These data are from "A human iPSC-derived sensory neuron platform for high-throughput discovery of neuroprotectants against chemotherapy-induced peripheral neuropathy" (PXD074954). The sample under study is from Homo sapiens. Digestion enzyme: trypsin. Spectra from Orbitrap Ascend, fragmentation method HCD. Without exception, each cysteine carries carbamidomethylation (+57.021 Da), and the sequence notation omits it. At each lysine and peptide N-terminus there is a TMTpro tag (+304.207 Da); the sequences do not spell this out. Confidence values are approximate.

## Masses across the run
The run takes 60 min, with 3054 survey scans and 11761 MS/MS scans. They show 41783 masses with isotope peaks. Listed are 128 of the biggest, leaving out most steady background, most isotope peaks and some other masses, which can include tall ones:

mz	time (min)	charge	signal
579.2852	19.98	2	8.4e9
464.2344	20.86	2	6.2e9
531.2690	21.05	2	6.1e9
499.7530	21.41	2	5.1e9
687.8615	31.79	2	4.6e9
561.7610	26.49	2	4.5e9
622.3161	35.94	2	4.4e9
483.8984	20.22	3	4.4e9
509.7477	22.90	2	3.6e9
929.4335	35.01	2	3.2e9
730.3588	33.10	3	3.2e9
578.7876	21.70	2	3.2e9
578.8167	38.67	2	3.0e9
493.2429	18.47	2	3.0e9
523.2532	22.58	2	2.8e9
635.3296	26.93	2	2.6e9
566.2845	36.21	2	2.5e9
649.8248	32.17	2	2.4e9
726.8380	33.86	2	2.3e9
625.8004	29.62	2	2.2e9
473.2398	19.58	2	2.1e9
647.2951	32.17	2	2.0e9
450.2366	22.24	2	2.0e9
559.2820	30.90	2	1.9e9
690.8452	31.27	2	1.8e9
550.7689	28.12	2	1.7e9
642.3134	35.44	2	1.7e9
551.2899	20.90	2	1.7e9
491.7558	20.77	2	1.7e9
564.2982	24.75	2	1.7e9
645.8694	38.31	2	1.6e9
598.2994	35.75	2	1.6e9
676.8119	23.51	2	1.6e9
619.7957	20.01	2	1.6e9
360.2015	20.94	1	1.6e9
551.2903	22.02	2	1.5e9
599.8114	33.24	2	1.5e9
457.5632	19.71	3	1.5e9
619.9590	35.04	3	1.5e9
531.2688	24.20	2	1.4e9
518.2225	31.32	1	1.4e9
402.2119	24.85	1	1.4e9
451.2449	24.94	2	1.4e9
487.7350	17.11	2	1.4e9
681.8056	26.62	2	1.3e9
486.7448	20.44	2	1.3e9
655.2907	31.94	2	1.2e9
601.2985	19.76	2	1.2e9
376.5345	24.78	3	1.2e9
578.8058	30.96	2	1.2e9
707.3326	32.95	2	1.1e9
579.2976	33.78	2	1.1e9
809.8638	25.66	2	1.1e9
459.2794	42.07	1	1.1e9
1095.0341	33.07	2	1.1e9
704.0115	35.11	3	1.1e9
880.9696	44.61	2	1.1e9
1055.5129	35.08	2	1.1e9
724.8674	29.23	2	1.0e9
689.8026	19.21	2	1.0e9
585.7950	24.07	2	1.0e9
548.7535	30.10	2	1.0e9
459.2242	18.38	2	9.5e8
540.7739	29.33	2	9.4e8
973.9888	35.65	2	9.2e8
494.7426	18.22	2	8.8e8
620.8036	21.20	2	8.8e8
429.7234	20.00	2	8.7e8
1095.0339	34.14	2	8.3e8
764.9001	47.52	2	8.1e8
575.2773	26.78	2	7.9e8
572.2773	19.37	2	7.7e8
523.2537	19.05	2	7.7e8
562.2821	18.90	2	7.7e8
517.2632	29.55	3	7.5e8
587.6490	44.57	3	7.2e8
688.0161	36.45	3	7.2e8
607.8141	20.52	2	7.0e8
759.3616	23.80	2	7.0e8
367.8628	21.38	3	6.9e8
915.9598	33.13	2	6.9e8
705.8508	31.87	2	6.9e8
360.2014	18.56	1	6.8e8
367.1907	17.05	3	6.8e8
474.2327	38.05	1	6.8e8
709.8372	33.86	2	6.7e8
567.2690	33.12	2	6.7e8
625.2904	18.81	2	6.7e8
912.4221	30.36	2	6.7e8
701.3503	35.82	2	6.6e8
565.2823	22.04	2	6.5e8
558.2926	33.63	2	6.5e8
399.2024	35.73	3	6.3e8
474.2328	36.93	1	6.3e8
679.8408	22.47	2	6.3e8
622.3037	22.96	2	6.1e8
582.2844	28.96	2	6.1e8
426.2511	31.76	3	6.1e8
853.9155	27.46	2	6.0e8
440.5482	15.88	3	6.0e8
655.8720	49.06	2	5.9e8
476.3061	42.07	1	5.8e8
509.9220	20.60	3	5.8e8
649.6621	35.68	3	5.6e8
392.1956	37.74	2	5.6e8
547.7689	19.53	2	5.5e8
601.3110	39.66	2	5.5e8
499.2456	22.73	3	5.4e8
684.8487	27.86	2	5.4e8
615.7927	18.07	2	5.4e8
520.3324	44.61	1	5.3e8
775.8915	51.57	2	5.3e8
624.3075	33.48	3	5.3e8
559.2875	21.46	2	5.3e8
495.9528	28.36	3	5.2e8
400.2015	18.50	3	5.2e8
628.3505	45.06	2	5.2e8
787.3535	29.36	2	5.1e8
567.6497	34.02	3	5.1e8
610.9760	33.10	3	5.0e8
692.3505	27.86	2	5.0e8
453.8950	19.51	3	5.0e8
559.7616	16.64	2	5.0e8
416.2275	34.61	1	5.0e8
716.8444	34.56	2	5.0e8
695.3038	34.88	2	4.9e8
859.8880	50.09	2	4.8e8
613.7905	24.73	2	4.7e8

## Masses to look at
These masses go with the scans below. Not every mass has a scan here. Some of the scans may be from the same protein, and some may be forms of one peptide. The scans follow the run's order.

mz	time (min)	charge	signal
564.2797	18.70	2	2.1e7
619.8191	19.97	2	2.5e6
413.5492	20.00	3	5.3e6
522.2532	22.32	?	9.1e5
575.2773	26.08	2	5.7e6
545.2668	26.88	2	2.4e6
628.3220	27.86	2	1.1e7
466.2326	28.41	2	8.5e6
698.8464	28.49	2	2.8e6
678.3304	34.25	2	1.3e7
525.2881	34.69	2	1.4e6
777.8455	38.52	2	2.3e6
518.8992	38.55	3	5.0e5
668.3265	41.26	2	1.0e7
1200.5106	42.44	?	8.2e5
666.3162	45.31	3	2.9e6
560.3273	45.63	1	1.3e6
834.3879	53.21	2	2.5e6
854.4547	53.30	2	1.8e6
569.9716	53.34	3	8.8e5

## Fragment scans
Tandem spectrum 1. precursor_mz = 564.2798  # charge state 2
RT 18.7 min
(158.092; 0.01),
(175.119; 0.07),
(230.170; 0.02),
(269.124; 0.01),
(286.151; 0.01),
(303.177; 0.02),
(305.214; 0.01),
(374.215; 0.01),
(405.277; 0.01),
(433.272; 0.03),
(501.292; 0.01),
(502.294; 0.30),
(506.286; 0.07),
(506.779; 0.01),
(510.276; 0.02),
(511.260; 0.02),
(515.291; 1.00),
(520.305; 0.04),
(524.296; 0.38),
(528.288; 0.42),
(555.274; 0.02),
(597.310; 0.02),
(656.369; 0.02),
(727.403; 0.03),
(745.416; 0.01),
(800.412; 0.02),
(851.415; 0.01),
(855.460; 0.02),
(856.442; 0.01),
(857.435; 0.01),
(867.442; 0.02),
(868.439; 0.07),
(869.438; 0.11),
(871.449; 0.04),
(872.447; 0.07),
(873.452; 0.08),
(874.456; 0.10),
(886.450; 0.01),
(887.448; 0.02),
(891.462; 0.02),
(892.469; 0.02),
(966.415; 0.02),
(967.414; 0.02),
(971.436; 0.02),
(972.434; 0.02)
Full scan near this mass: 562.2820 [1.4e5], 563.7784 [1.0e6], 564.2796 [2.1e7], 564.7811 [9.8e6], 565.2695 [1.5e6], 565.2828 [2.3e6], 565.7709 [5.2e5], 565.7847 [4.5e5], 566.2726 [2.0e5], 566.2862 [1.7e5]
Assigned peaks:
y1	175.119
y2	303.177
y3	374.215
y5	528.288
b1	433.272
y1-NH3	158.092
y2-NH3	286.151
y5-NH3	511.260
y6-H3PO4	597.310
b2-H3PO4	502.294
b4-H3PO4	656.369
b5-H3PO4	727.403
b6-H3PO4	855.460
a1	405.277
precursor-H3PO4^2+	515.291
precursor-H2O^2+	555.274
cleaved tag	305.214
Possible sequences:
- QS(+79.97)PGAQR (99%)

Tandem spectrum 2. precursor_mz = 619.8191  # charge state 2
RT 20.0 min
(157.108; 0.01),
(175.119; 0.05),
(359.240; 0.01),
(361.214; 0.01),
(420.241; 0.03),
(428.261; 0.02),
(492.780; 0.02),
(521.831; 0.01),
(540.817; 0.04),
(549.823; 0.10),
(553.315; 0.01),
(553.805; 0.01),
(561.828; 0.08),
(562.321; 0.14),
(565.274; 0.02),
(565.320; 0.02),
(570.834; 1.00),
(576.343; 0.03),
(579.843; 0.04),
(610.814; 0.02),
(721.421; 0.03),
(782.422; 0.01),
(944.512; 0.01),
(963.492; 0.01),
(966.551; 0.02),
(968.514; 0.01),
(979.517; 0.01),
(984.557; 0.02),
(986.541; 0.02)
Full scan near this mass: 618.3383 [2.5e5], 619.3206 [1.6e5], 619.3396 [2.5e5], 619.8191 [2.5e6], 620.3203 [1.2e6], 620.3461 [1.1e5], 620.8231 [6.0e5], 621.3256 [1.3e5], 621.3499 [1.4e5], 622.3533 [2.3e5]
Assigned peaks:
y1	175.119
y3	359.240
b1	420.241
b2	576.343
y1-H2O	157.108
y4-H3PO4	428.261
y5-H3PO4	565.320
y6-H3PO4	721.421
y6-H3PO4^2+	361.214
b4-H3PO4	782.422
b6-H3PO4	966.551
precursor-H3PO4^2+	570.834
precursor-H2O^2+	610.814
Possible sequences:
- DRHS(+79.97)ALR (99%)

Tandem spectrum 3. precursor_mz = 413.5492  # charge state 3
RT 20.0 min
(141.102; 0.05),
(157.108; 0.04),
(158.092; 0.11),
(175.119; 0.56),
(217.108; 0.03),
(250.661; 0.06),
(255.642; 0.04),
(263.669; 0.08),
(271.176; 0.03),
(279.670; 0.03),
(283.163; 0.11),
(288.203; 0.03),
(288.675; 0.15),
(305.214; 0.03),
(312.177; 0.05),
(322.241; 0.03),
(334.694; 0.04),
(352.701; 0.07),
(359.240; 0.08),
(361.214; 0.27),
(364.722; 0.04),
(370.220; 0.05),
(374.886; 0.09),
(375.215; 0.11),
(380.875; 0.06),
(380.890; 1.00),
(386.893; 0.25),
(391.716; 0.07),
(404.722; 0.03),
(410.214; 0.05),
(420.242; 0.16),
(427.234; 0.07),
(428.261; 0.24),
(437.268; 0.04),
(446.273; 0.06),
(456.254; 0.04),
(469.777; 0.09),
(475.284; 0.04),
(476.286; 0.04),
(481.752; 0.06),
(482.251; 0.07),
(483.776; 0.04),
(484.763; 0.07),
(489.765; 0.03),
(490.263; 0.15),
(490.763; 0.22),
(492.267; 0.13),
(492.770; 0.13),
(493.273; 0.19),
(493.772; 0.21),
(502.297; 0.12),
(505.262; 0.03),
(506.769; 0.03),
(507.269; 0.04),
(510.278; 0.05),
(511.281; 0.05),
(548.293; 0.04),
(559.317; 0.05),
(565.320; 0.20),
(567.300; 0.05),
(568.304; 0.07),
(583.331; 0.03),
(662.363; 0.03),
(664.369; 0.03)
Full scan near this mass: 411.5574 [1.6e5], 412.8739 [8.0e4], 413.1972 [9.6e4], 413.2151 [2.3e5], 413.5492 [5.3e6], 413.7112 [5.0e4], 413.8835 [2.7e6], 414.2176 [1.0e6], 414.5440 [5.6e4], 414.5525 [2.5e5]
The same neutral mass as scan 2, at another charge and at about the same time. The peaks in common include scan 2's b1, y1 and y3.
Assigned peaks:
y1	175.119
y2	288.203
y3	359.240
b1	420.242
b2^2+	288.675
y1-H2O	157.108
y1-NH3	158.092
y2-NH3	271.176
y4-H3PO4	428.261
y5-H3PO4	565.320
y5-H3PO4^2+	283.163
y6-H3PO4^2+	361.214
b2-NH3	559.317
b2-H2O^2+	279.670
b4-H3PO4^2+	391.716
b5-H3PO4^2+	427.234
b6-H3PO4^2+	483.776
precursor-H3PO4^3+	380.890
cleaved tag	305.214
Possible sequences:
- DRHS(+79.97)ALR (99%)

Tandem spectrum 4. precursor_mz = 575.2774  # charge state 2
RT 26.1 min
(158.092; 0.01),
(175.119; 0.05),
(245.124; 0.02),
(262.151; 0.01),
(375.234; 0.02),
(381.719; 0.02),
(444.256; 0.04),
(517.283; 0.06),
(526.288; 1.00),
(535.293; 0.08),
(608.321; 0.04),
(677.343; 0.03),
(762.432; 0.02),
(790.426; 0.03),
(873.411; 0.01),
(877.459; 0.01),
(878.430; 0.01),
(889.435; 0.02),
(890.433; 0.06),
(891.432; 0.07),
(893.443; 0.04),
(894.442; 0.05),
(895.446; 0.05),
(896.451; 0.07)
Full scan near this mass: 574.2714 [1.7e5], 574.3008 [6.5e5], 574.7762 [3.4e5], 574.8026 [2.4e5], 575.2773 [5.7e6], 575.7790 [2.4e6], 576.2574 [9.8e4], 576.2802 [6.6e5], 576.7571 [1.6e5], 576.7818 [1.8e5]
Assigned peaks:
y1	175.119
y2	262.151
y3	375.234
b3	608.321
y1-NH3	158.092
y2-NH3	245.124
y4-H3PO4	444.256
b4-H3PO4	677.343
b5-H3PO4	790.426
b6-H3PO4	877.459
precursor-H3PO4^2+	526.288
Possible sequences:
- TSDS(+79.97)LSR (98%)

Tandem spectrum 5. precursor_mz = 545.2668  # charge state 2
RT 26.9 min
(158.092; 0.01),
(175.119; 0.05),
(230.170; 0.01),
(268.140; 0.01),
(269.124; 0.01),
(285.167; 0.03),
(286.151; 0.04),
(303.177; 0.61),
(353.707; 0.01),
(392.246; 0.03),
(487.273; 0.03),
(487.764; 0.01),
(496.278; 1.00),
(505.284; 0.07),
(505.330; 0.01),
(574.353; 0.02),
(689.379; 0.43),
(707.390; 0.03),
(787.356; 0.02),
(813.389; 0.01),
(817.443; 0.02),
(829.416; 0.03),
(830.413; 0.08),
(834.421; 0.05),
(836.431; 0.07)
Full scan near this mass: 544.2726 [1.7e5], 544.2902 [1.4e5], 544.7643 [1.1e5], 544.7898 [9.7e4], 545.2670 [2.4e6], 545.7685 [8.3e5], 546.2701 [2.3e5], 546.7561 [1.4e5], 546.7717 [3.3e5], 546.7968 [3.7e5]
Assigned peaks: no ion series assigned
Possible sequences: unassigned

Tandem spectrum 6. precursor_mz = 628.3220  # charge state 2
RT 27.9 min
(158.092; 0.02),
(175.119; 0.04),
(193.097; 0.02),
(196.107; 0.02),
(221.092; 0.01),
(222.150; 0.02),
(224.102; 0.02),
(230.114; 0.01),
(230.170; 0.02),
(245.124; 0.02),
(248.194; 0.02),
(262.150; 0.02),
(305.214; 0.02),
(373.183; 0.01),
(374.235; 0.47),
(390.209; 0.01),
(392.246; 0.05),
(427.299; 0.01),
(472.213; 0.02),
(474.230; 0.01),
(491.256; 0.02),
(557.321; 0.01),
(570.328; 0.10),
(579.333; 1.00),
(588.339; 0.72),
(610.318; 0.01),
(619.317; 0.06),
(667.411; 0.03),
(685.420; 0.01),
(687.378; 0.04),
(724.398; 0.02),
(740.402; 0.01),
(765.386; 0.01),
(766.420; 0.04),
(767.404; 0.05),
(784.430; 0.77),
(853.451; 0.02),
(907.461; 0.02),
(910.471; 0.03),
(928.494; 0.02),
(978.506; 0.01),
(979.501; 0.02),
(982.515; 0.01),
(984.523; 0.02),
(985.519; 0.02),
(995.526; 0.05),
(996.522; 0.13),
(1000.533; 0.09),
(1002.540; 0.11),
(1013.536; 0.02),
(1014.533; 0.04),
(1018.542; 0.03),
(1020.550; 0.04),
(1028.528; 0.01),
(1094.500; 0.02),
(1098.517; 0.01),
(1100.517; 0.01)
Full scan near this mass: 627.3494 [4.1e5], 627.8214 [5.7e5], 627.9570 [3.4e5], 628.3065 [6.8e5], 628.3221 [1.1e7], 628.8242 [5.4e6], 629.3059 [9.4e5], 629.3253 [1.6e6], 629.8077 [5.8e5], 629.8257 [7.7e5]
Assigned peaks:
y1	175.119
y2	262.150
y3	390.209
y4	491.256
y6	687.378
y7	784.430
b1	472.213
b4	765.386
y1-NH3	158.092
y2-NH3	245.124
y3-NH3	373.183
y4-NH3	474.230
y7-H2O	766.420
y7-NH3	767.404
b4-H3PO4	667.411
precursor-H3PO4^2+	579.333
precursor-H2O^2+	619.317
internal TQ	230.114
internal PPVTQS	610.318
cleaved tag	305.214
Possible sequences:
- S(+79.97)PPVTQSR (99%)

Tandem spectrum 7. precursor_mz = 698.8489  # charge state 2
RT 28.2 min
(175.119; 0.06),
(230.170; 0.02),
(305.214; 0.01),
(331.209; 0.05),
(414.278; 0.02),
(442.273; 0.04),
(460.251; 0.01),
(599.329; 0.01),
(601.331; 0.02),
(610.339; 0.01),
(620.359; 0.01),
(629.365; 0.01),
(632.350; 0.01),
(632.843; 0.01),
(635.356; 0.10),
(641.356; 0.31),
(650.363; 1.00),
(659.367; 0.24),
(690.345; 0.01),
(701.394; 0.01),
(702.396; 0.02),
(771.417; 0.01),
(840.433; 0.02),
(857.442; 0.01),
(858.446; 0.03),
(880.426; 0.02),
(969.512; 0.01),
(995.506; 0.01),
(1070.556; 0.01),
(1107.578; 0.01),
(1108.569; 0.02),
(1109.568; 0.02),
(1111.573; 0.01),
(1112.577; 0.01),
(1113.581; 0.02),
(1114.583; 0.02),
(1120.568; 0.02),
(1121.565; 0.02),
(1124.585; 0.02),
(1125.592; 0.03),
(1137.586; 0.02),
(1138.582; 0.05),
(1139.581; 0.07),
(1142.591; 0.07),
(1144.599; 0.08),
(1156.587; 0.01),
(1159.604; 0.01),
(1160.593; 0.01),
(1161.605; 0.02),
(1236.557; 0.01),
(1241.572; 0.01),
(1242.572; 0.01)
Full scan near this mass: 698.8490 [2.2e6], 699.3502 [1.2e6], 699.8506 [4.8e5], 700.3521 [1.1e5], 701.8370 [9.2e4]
Assigned peaks:
y1	175.119
y3	331.209
y4	460.251
y6	701.394
b1	442.273
y8-H3PO4	857.442
a1	414.278
cleaved tag	305.214
Possible sequences:
- HS(+79.97)SQIEGVR (45%)
- HSS(+79.97)QIEGVR (45%)

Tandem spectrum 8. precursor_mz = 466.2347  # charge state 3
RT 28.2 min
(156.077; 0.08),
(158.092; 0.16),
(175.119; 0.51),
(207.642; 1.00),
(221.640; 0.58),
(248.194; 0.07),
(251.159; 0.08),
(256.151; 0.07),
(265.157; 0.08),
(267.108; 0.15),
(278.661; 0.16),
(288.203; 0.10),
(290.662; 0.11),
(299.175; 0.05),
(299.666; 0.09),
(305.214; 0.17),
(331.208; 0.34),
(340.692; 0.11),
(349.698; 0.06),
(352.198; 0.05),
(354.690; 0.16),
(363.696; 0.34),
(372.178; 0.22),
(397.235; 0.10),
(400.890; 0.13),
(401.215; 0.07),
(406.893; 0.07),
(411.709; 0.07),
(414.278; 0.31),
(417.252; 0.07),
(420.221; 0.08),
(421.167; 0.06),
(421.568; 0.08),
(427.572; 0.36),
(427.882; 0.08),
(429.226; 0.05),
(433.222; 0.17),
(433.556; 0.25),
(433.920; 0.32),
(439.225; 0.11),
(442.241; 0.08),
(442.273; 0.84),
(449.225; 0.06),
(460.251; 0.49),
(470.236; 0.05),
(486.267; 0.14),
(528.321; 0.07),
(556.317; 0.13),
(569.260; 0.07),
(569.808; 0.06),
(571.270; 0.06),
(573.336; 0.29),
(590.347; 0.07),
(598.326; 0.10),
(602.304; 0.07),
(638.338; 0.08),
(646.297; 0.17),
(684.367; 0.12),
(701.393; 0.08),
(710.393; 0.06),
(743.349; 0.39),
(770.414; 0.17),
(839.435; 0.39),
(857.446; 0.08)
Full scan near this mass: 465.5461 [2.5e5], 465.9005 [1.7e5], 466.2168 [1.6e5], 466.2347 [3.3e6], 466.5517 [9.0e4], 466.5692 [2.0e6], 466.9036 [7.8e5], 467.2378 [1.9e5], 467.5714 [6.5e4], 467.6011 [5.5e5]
Assigned peaks:
y1	175.119
y3	331.208
y4	460.251
y5	573.336
y6	701.393
b1	442.273
b1^2+	221.640
b2^2+	265.157
y1-NH3	158.092
y4-H2O	442.241
y5-NH3^2+	278.661
y6-NH3	684.367
y7-H3PO4	770.414
y8-H3PO4	857.446
y8-H3PO4^2+	429.226
b2-H2O^2+	256.151
b3-H3PO4	598.326
b3-H3PO4^2+	299.666
b4-H3PO4^2+	363.696
a1	414.278
cleaved tag	305.214
Possible sequences:
- HSS(+79.97)QIEGVR (95%)

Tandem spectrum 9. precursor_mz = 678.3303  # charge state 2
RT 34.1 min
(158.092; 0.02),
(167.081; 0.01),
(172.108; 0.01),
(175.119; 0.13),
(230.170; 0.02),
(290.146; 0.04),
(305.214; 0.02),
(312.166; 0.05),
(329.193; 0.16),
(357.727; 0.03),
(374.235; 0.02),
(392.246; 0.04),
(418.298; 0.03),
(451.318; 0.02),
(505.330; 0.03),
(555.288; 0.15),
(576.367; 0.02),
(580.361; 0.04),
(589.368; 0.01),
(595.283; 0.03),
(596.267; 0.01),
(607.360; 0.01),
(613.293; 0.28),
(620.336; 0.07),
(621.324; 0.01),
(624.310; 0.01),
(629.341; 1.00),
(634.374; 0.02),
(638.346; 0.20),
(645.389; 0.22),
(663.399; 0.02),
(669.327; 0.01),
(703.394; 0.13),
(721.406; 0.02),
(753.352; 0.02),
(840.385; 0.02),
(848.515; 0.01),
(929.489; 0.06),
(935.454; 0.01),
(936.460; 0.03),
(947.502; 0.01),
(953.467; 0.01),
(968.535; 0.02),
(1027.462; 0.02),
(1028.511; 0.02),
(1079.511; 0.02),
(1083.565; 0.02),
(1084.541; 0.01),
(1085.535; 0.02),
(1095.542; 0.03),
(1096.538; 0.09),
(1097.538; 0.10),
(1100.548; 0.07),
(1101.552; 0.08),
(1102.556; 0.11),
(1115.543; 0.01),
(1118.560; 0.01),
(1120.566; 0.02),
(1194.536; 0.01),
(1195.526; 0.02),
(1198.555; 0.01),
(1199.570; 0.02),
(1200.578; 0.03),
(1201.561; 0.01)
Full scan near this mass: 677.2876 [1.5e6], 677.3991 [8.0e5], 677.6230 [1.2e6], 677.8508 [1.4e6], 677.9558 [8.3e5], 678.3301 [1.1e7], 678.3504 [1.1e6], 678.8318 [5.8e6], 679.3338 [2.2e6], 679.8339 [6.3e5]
Assigned peaks:
y1	175.119
y3	329.193
y5	555.288
b1	418.298
b2	505.330
b3	634.374
b6	1027.462
y1-NH3	158.092
y3-NH3	312.166
y6-H3PO4	624.310
y7-H3PO4	753.352
y8-H3PO4	840.385
b4-H3PO4	703.394
b6-H3PO4	929.489
b8-H3PO4	1083.565
precursor-H3PO4^2+	629.341
precursor-H2O^2+	669.327
cleaved tag	305.214
Possible sequences:
- LSES(+79.97)PEPGR (99%)

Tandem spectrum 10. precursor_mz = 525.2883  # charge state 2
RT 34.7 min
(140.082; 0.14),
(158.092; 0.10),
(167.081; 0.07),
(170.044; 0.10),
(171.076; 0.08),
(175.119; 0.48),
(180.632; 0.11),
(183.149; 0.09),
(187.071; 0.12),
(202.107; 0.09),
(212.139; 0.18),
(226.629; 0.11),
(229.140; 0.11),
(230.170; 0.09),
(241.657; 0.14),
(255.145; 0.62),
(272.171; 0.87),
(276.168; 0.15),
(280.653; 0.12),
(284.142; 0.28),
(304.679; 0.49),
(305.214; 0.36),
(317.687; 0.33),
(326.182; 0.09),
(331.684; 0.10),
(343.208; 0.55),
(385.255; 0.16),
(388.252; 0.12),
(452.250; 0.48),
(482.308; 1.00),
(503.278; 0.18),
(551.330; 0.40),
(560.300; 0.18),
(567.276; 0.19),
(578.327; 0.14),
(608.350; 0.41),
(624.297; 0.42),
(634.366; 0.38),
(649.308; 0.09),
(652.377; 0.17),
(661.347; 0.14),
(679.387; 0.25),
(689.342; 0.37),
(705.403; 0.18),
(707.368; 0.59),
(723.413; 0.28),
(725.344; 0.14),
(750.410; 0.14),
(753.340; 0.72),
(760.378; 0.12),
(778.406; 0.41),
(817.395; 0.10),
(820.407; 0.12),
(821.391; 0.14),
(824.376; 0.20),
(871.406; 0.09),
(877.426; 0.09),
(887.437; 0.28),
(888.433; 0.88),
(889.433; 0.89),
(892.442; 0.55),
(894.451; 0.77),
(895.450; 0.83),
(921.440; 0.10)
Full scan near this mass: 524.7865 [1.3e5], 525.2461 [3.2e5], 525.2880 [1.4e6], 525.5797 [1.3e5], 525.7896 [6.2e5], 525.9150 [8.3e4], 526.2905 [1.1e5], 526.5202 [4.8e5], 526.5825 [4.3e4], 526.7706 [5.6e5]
Assigned peaks:
y1	175.119
y2	272.171
y3	343.208
b3	578.327
b4	707.368
b5	778.406
y1-NH3	158.092
y2-NH3	255.145
y3-NH3	326.182
a5	750.410
cleaved tag	305.214
Possible sequences:
- GS(-18.01)FEAPR (85%)

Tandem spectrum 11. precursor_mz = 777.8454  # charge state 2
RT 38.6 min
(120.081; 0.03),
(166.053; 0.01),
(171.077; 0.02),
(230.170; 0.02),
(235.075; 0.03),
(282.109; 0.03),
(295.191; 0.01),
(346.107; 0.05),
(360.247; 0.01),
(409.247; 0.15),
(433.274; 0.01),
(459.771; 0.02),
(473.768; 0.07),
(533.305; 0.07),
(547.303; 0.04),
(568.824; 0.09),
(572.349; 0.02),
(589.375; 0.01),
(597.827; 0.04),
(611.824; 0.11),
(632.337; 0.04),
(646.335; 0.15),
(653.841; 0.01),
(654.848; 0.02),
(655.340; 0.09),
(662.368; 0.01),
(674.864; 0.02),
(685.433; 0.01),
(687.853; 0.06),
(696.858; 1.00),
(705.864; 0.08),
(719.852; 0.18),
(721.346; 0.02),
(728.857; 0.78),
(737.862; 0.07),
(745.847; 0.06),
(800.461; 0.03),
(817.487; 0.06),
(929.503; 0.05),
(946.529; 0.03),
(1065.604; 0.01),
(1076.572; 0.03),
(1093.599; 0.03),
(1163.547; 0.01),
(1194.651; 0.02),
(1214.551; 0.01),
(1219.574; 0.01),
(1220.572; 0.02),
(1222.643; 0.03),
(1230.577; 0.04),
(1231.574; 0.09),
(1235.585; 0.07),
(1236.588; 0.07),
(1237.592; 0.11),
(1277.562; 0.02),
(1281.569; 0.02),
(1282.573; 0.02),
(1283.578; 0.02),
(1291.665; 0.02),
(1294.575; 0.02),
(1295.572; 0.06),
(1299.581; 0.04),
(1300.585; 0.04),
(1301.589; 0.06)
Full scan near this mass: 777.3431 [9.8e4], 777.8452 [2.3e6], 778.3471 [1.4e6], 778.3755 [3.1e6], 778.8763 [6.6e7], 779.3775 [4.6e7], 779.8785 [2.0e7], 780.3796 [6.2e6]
Assigned peaks:
y1	166.053
b1	433.274
b2	589.375
b4	817.487
b4^2+	409.247
b5	946.529
b5^2+	473.768
b6	1093.599
b6^2+	547.303
b7	1222.643
b7^2+	611.824
y2-H3PO4	235.075
b2-NH3	572.349
b3-NH3	685.433
b4-NH3	800.461
b5-NH3	929.503
b6-NH3	1076.572
b8-H3PO4	1291.665
b8-H3PO4^2+	646.335
a6	1065.604
a7	1194.651
precursor-H3PO4^2+	728.857
precursor-CH4SO^2+	745.847
immonium F	120.081
Possible sequences:
- QRIDEFES(+79.97)M(+15.99) (99%)

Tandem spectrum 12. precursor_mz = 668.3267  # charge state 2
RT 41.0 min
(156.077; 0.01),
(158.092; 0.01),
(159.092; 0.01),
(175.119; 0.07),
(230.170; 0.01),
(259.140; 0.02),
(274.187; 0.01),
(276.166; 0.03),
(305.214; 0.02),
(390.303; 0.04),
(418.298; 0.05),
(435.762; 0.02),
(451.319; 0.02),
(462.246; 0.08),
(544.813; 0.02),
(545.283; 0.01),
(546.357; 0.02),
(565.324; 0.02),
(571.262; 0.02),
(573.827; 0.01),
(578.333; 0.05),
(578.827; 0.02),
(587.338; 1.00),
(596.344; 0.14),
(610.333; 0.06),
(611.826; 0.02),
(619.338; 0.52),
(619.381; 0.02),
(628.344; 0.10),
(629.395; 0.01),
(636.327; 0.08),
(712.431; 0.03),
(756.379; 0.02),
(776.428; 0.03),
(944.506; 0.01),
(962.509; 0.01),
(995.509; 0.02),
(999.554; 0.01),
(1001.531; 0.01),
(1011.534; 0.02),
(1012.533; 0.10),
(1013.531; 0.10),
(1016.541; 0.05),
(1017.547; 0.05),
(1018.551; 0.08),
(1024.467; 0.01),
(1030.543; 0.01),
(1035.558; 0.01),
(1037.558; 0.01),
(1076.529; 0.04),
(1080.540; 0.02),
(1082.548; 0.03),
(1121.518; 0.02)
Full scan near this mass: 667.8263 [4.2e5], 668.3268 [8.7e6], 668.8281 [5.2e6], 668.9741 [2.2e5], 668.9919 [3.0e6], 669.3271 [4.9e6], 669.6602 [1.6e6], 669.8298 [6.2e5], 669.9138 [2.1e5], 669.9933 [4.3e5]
Assigned peaks:
y1	175.119
y2	276.166
y3	462.246
b1	418.298
b2	546.357
y1-NH3	158.092
y2-NH3	259.140
y4-H3PO4	545.283
b3-CH4SO	629.395
b4-H3PO4	776.428
b5-H3PO4	962.509
a1	390.303
precursor-H3PO4^2+	619.338
precursor-CH4SO^2+	636.327
immonium W	159.092
cleaved tag	305.214
Possible sequences:
- IQM(+15.99)T(+79.97)WTR (99%)

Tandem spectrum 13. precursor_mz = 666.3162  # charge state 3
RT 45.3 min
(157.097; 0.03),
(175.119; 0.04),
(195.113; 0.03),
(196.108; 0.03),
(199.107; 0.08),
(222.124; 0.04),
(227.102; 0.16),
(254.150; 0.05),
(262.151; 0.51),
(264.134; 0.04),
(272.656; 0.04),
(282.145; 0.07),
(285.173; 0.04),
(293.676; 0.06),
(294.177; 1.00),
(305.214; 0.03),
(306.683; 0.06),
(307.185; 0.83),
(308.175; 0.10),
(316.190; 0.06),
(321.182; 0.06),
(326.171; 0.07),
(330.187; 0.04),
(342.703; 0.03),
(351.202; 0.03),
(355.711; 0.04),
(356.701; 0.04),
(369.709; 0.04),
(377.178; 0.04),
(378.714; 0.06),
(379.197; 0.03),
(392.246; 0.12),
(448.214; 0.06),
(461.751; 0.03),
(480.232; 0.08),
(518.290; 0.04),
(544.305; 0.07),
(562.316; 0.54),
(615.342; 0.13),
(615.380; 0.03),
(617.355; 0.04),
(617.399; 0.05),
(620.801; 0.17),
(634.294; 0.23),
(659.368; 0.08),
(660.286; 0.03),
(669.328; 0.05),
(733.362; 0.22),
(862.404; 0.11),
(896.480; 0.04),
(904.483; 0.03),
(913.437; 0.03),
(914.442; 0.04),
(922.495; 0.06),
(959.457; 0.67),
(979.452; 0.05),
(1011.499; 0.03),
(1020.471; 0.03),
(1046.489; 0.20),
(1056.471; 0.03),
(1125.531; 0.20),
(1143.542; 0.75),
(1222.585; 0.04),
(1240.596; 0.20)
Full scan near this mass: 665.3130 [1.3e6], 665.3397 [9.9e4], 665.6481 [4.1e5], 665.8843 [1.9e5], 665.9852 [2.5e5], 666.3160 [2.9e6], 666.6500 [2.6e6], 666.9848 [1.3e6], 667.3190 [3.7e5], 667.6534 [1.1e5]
Assigned peaks:
y1	175.119
y2	262.151
y3	377.178
y4	448.214
y5	634.294
y6	733.362
y7	862.404
y8	959.457
y8^2+	480.232
y9	1046.489
y10	1143.542
y11	1240.596
y11^2+	620.801
y12^2+	669.328
b1	392.246
b3	660.286
y10-H2O	1125.531
y11-H2O	1222.585
b3-H3PO4	562.316
b4-H3PO4	659.368
b7-H2O	1020.471
internal PP	195.113
internal PE-CO	199.107
internal PE	227.102
internal PPS-H2O	264.134
internal PPS	282.145
internal PEV	326.171
internal PPPS	379.197
cleaved tag	305.214
Possible sequences:
- STS(+79.97)PPPSPEVWADSR (80%)
- ST(+79.97)SPPPSPEVWADSR (15%)

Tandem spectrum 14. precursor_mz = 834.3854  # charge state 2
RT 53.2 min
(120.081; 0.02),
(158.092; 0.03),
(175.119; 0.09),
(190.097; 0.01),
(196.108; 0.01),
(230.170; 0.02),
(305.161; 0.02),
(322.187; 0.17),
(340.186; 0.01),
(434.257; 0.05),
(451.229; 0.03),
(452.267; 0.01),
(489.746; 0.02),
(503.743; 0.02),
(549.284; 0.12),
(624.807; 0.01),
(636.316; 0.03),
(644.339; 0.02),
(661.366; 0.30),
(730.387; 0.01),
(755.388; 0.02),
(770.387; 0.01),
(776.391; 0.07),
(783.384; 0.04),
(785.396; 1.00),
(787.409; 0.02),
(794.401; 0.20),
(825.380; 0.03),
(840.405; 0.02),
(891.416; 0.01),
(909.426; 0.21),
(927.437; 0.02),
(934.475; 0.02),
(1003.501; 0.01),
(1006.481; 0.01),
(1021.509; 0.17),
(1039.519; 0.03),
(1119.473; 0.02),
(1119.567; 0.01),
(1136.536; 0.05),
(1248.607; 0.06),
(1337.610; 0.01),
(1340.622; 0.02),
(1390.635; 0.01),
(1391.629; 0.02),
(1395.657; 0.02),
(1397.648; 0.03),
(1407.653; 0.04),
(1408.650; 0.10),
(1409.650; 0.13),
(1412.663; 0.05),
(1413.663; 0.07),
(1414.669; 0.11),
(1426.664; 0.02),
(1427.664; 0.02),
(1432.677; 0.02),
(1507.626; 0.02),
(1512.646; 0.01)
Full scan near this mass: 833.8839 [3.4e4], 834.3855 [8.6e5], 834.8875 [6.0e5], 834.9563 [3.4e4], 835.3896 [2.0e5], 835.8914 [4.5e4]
Assigned peaks: no ion series assigned
Possible sequences: no reliable match

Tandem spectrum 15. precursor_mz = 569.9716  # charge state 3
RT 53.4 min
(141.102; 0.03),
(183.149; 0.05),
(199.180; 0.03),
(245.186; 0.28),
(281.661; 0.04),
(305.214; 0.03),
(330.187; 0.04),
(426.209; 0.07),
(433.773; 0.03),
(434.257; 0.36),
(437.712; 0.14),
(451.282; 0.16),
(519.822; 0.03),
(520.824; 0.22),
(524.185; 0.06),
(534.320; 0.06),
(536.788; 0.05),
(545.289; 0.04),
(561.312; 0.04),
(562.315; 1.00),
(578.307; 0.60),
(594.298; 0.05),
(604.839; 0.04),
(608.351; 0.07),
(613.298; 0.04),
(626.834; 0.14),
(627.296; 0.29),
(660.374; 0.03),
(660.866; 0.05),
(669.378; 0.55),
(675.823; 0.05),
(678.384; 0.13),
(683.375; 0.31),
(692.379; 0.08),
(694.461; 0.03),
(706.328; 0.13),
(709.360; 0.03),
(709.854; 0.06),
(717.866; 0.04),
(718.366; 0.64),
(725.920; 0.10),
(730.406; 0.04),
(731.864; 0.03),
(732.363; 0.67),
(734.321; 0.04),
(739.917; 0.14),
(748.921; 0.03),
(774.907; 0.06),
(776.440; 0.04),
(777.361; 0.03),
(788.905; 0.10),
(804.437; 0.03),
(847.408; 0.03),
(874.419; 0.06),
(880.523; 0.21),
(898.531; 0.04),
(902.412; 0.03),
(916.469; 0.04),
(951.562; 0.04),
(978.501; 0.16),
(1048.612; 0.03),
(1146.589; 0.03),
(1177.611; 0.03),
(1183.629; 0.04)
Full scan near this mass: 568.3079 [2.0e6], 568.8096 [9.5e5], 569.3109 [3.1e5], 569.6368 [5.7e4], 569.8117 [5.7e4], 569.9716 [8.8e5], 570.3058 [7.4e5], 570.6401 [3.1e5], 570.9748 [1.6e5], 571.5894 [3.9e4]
Assigned peaks:
y2	245.186
y8	978.501
y10	1146.589
b1	434.257
b2	562.315
b4	730.406
b6	916.469
b7^2+	536.788
b8^2+	627.296
b9^2+	675.823
b10^2+	732.363
b11^2+	788.905
y6-H3PO4	694.461
y8-H3PO4	880.523
y9-H3PO4	951.562
y10-H3PO4	1048.612
b2-NH3	545.289
b8-H3PO4^2+	578.307
b9-H3PO4^2+	626.834
b10-H3PO4^2+	683.375
b11-H3PO4^2+	739.917
a2	534.320
internal GERT(+79.97)	524.185
cleaved tag	305.214
Possible sequences:
- EQPAGERT(+79.97)PLLL (99%)

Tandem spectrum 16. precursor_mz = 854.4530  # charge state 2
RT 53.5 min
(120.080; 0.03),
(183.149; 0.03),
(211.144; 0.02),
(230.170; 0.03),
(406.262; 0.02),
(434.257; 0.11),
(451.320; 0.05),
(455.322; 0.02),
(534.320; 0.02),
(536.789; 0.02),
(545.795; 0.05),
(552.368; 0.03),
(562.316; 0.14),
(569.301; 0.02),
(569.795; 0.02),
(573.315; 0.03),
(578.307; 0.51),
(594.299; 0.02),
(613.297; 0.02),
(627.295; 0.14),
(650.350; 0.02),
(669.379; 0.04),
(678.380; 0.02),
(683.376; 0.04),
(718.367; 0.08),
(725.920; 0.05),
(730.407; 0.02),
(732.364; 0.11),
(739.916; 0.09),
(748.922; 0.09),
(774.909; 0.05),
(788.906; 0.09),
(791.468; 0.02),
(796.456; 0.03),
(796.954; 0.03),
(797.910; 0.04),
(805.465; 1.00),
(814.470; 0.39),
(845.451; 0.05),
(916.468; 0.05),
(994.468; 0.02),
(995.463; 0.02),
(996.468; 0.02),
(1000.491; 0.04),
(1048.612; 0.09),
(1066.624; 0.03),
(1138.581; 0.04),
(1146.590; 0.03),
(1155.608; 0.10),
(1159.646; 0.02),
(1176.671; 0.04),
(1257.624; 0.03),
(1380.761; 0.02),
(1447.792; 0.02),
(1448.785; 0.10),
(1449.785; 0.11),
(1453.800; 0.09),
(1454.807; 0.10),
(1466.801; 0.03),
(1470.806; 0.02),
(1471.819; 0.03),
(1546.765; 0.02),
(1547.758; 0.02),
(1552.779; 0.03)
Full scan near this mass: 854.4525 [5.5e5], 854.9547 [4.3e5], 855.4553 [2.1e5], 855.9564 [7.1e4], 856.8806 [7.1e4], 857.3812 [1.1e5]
The same neutral mass as scan 15, in a different charge state and at about the same time. Recurring here: scan 15's b2, b4, b6, b7^2+, b8^2+, b10^2+, b11^2+ and y10.
Assigned peaks:
y4	455.322
y10	1146.590
b1	434.257
b2	562.316
b4	730.407
b6	916.468
b7^2+	536.789
b8^2+	627.295
b10^2+	732.364
b11^2+	788.906
y10-H3PO4	1048.612
y11-H3PO4	1176.671
y11-NH3	1257.624
b8-H3PO4	1155.608
b8-H3PO4^2+	578.307
b10-H3PO4^2+	683.376
b11-H3PO4^2+	739.916
a1	406.262
a2	534.320
precursor-H3PO4^2+	805.465
precursor-H2O^2+	845.451
internal PL-CO	183.149
internal PL	211.144
Possible sequences:
- EQPAGERT(+79.97)PLLL (99%)

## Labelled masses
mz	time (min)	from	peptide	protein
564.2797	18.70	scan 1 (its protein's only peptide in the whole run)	QS(+79.97)PGAQR	MRGPRG-AS1 (or a close relative) (rests on one peptide)
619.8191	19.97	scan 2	DRHS(+79.97)ALR	SLC12A4
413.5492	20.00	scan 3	DRHS(+79.97)ALR	SLC12A4
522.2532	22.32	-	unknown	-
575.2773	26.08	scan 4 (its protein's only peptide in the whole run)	TSDS(+79.97)LSR	RPS6KC1 (rests on one peptide)
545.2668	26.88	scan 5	unknown	-
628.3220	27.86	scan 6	S(+79.97)PPVTQSR	PLEKHG4B
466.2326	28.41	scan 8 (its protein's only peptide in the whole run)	HSS(+79.97)QIEGVR	BRWD3 (rests on one peptide)
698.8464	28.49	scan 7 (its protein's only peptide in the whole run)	HS(+79.97)SQIEGVR (site uncertain)	BRWD3 (rests on one peptide)
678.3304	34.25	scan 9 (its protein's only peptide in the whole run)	LSES(+79.97)PEPGR	SYNE1 (rests on one peptide)
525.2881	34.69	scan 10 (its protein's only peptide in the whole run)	GS(-18.01)FEAPR	AJUBA (rests on one peptide)
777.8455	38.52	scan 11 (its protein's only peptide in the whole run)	QRIDEFES(+79.97)M(+15.99)	MSN (or a close relative) (rests on one peptide)
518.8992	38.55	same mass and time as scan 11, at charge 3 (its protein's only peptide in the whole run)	QRIDEFES(+79.97)M(+15.99)	MSN (or a close relative) (rests on one peptide)
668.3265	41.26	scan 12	IQM(+15.99)T(+79.97)WTR	SLC12A4
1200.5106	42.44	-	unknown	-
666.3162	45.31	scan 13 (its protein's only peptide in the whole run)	STS(+79.97)PPPSPEVWADSR (site uncertain)	DMTN (rests on one peptide)
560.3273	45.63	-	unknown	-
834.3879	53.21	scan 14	unknown	-
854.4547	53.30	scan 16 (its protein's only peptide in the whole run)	EQPAGERT(+79.97)PLLL	TM7SF3 (rests on one peptide)
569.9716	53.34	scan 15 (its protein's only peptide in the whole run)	EQPAGERT(+79.97)PLLL	TM7SF3 (rests on one peptide)

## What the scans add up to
- Scans 2, 3 and 12: 2 peptides of Solute carrier family 12 member 4 (SLC12A4, Q9UP95). These scans cover residues 955-961 and 980-986 of its 1085 residues.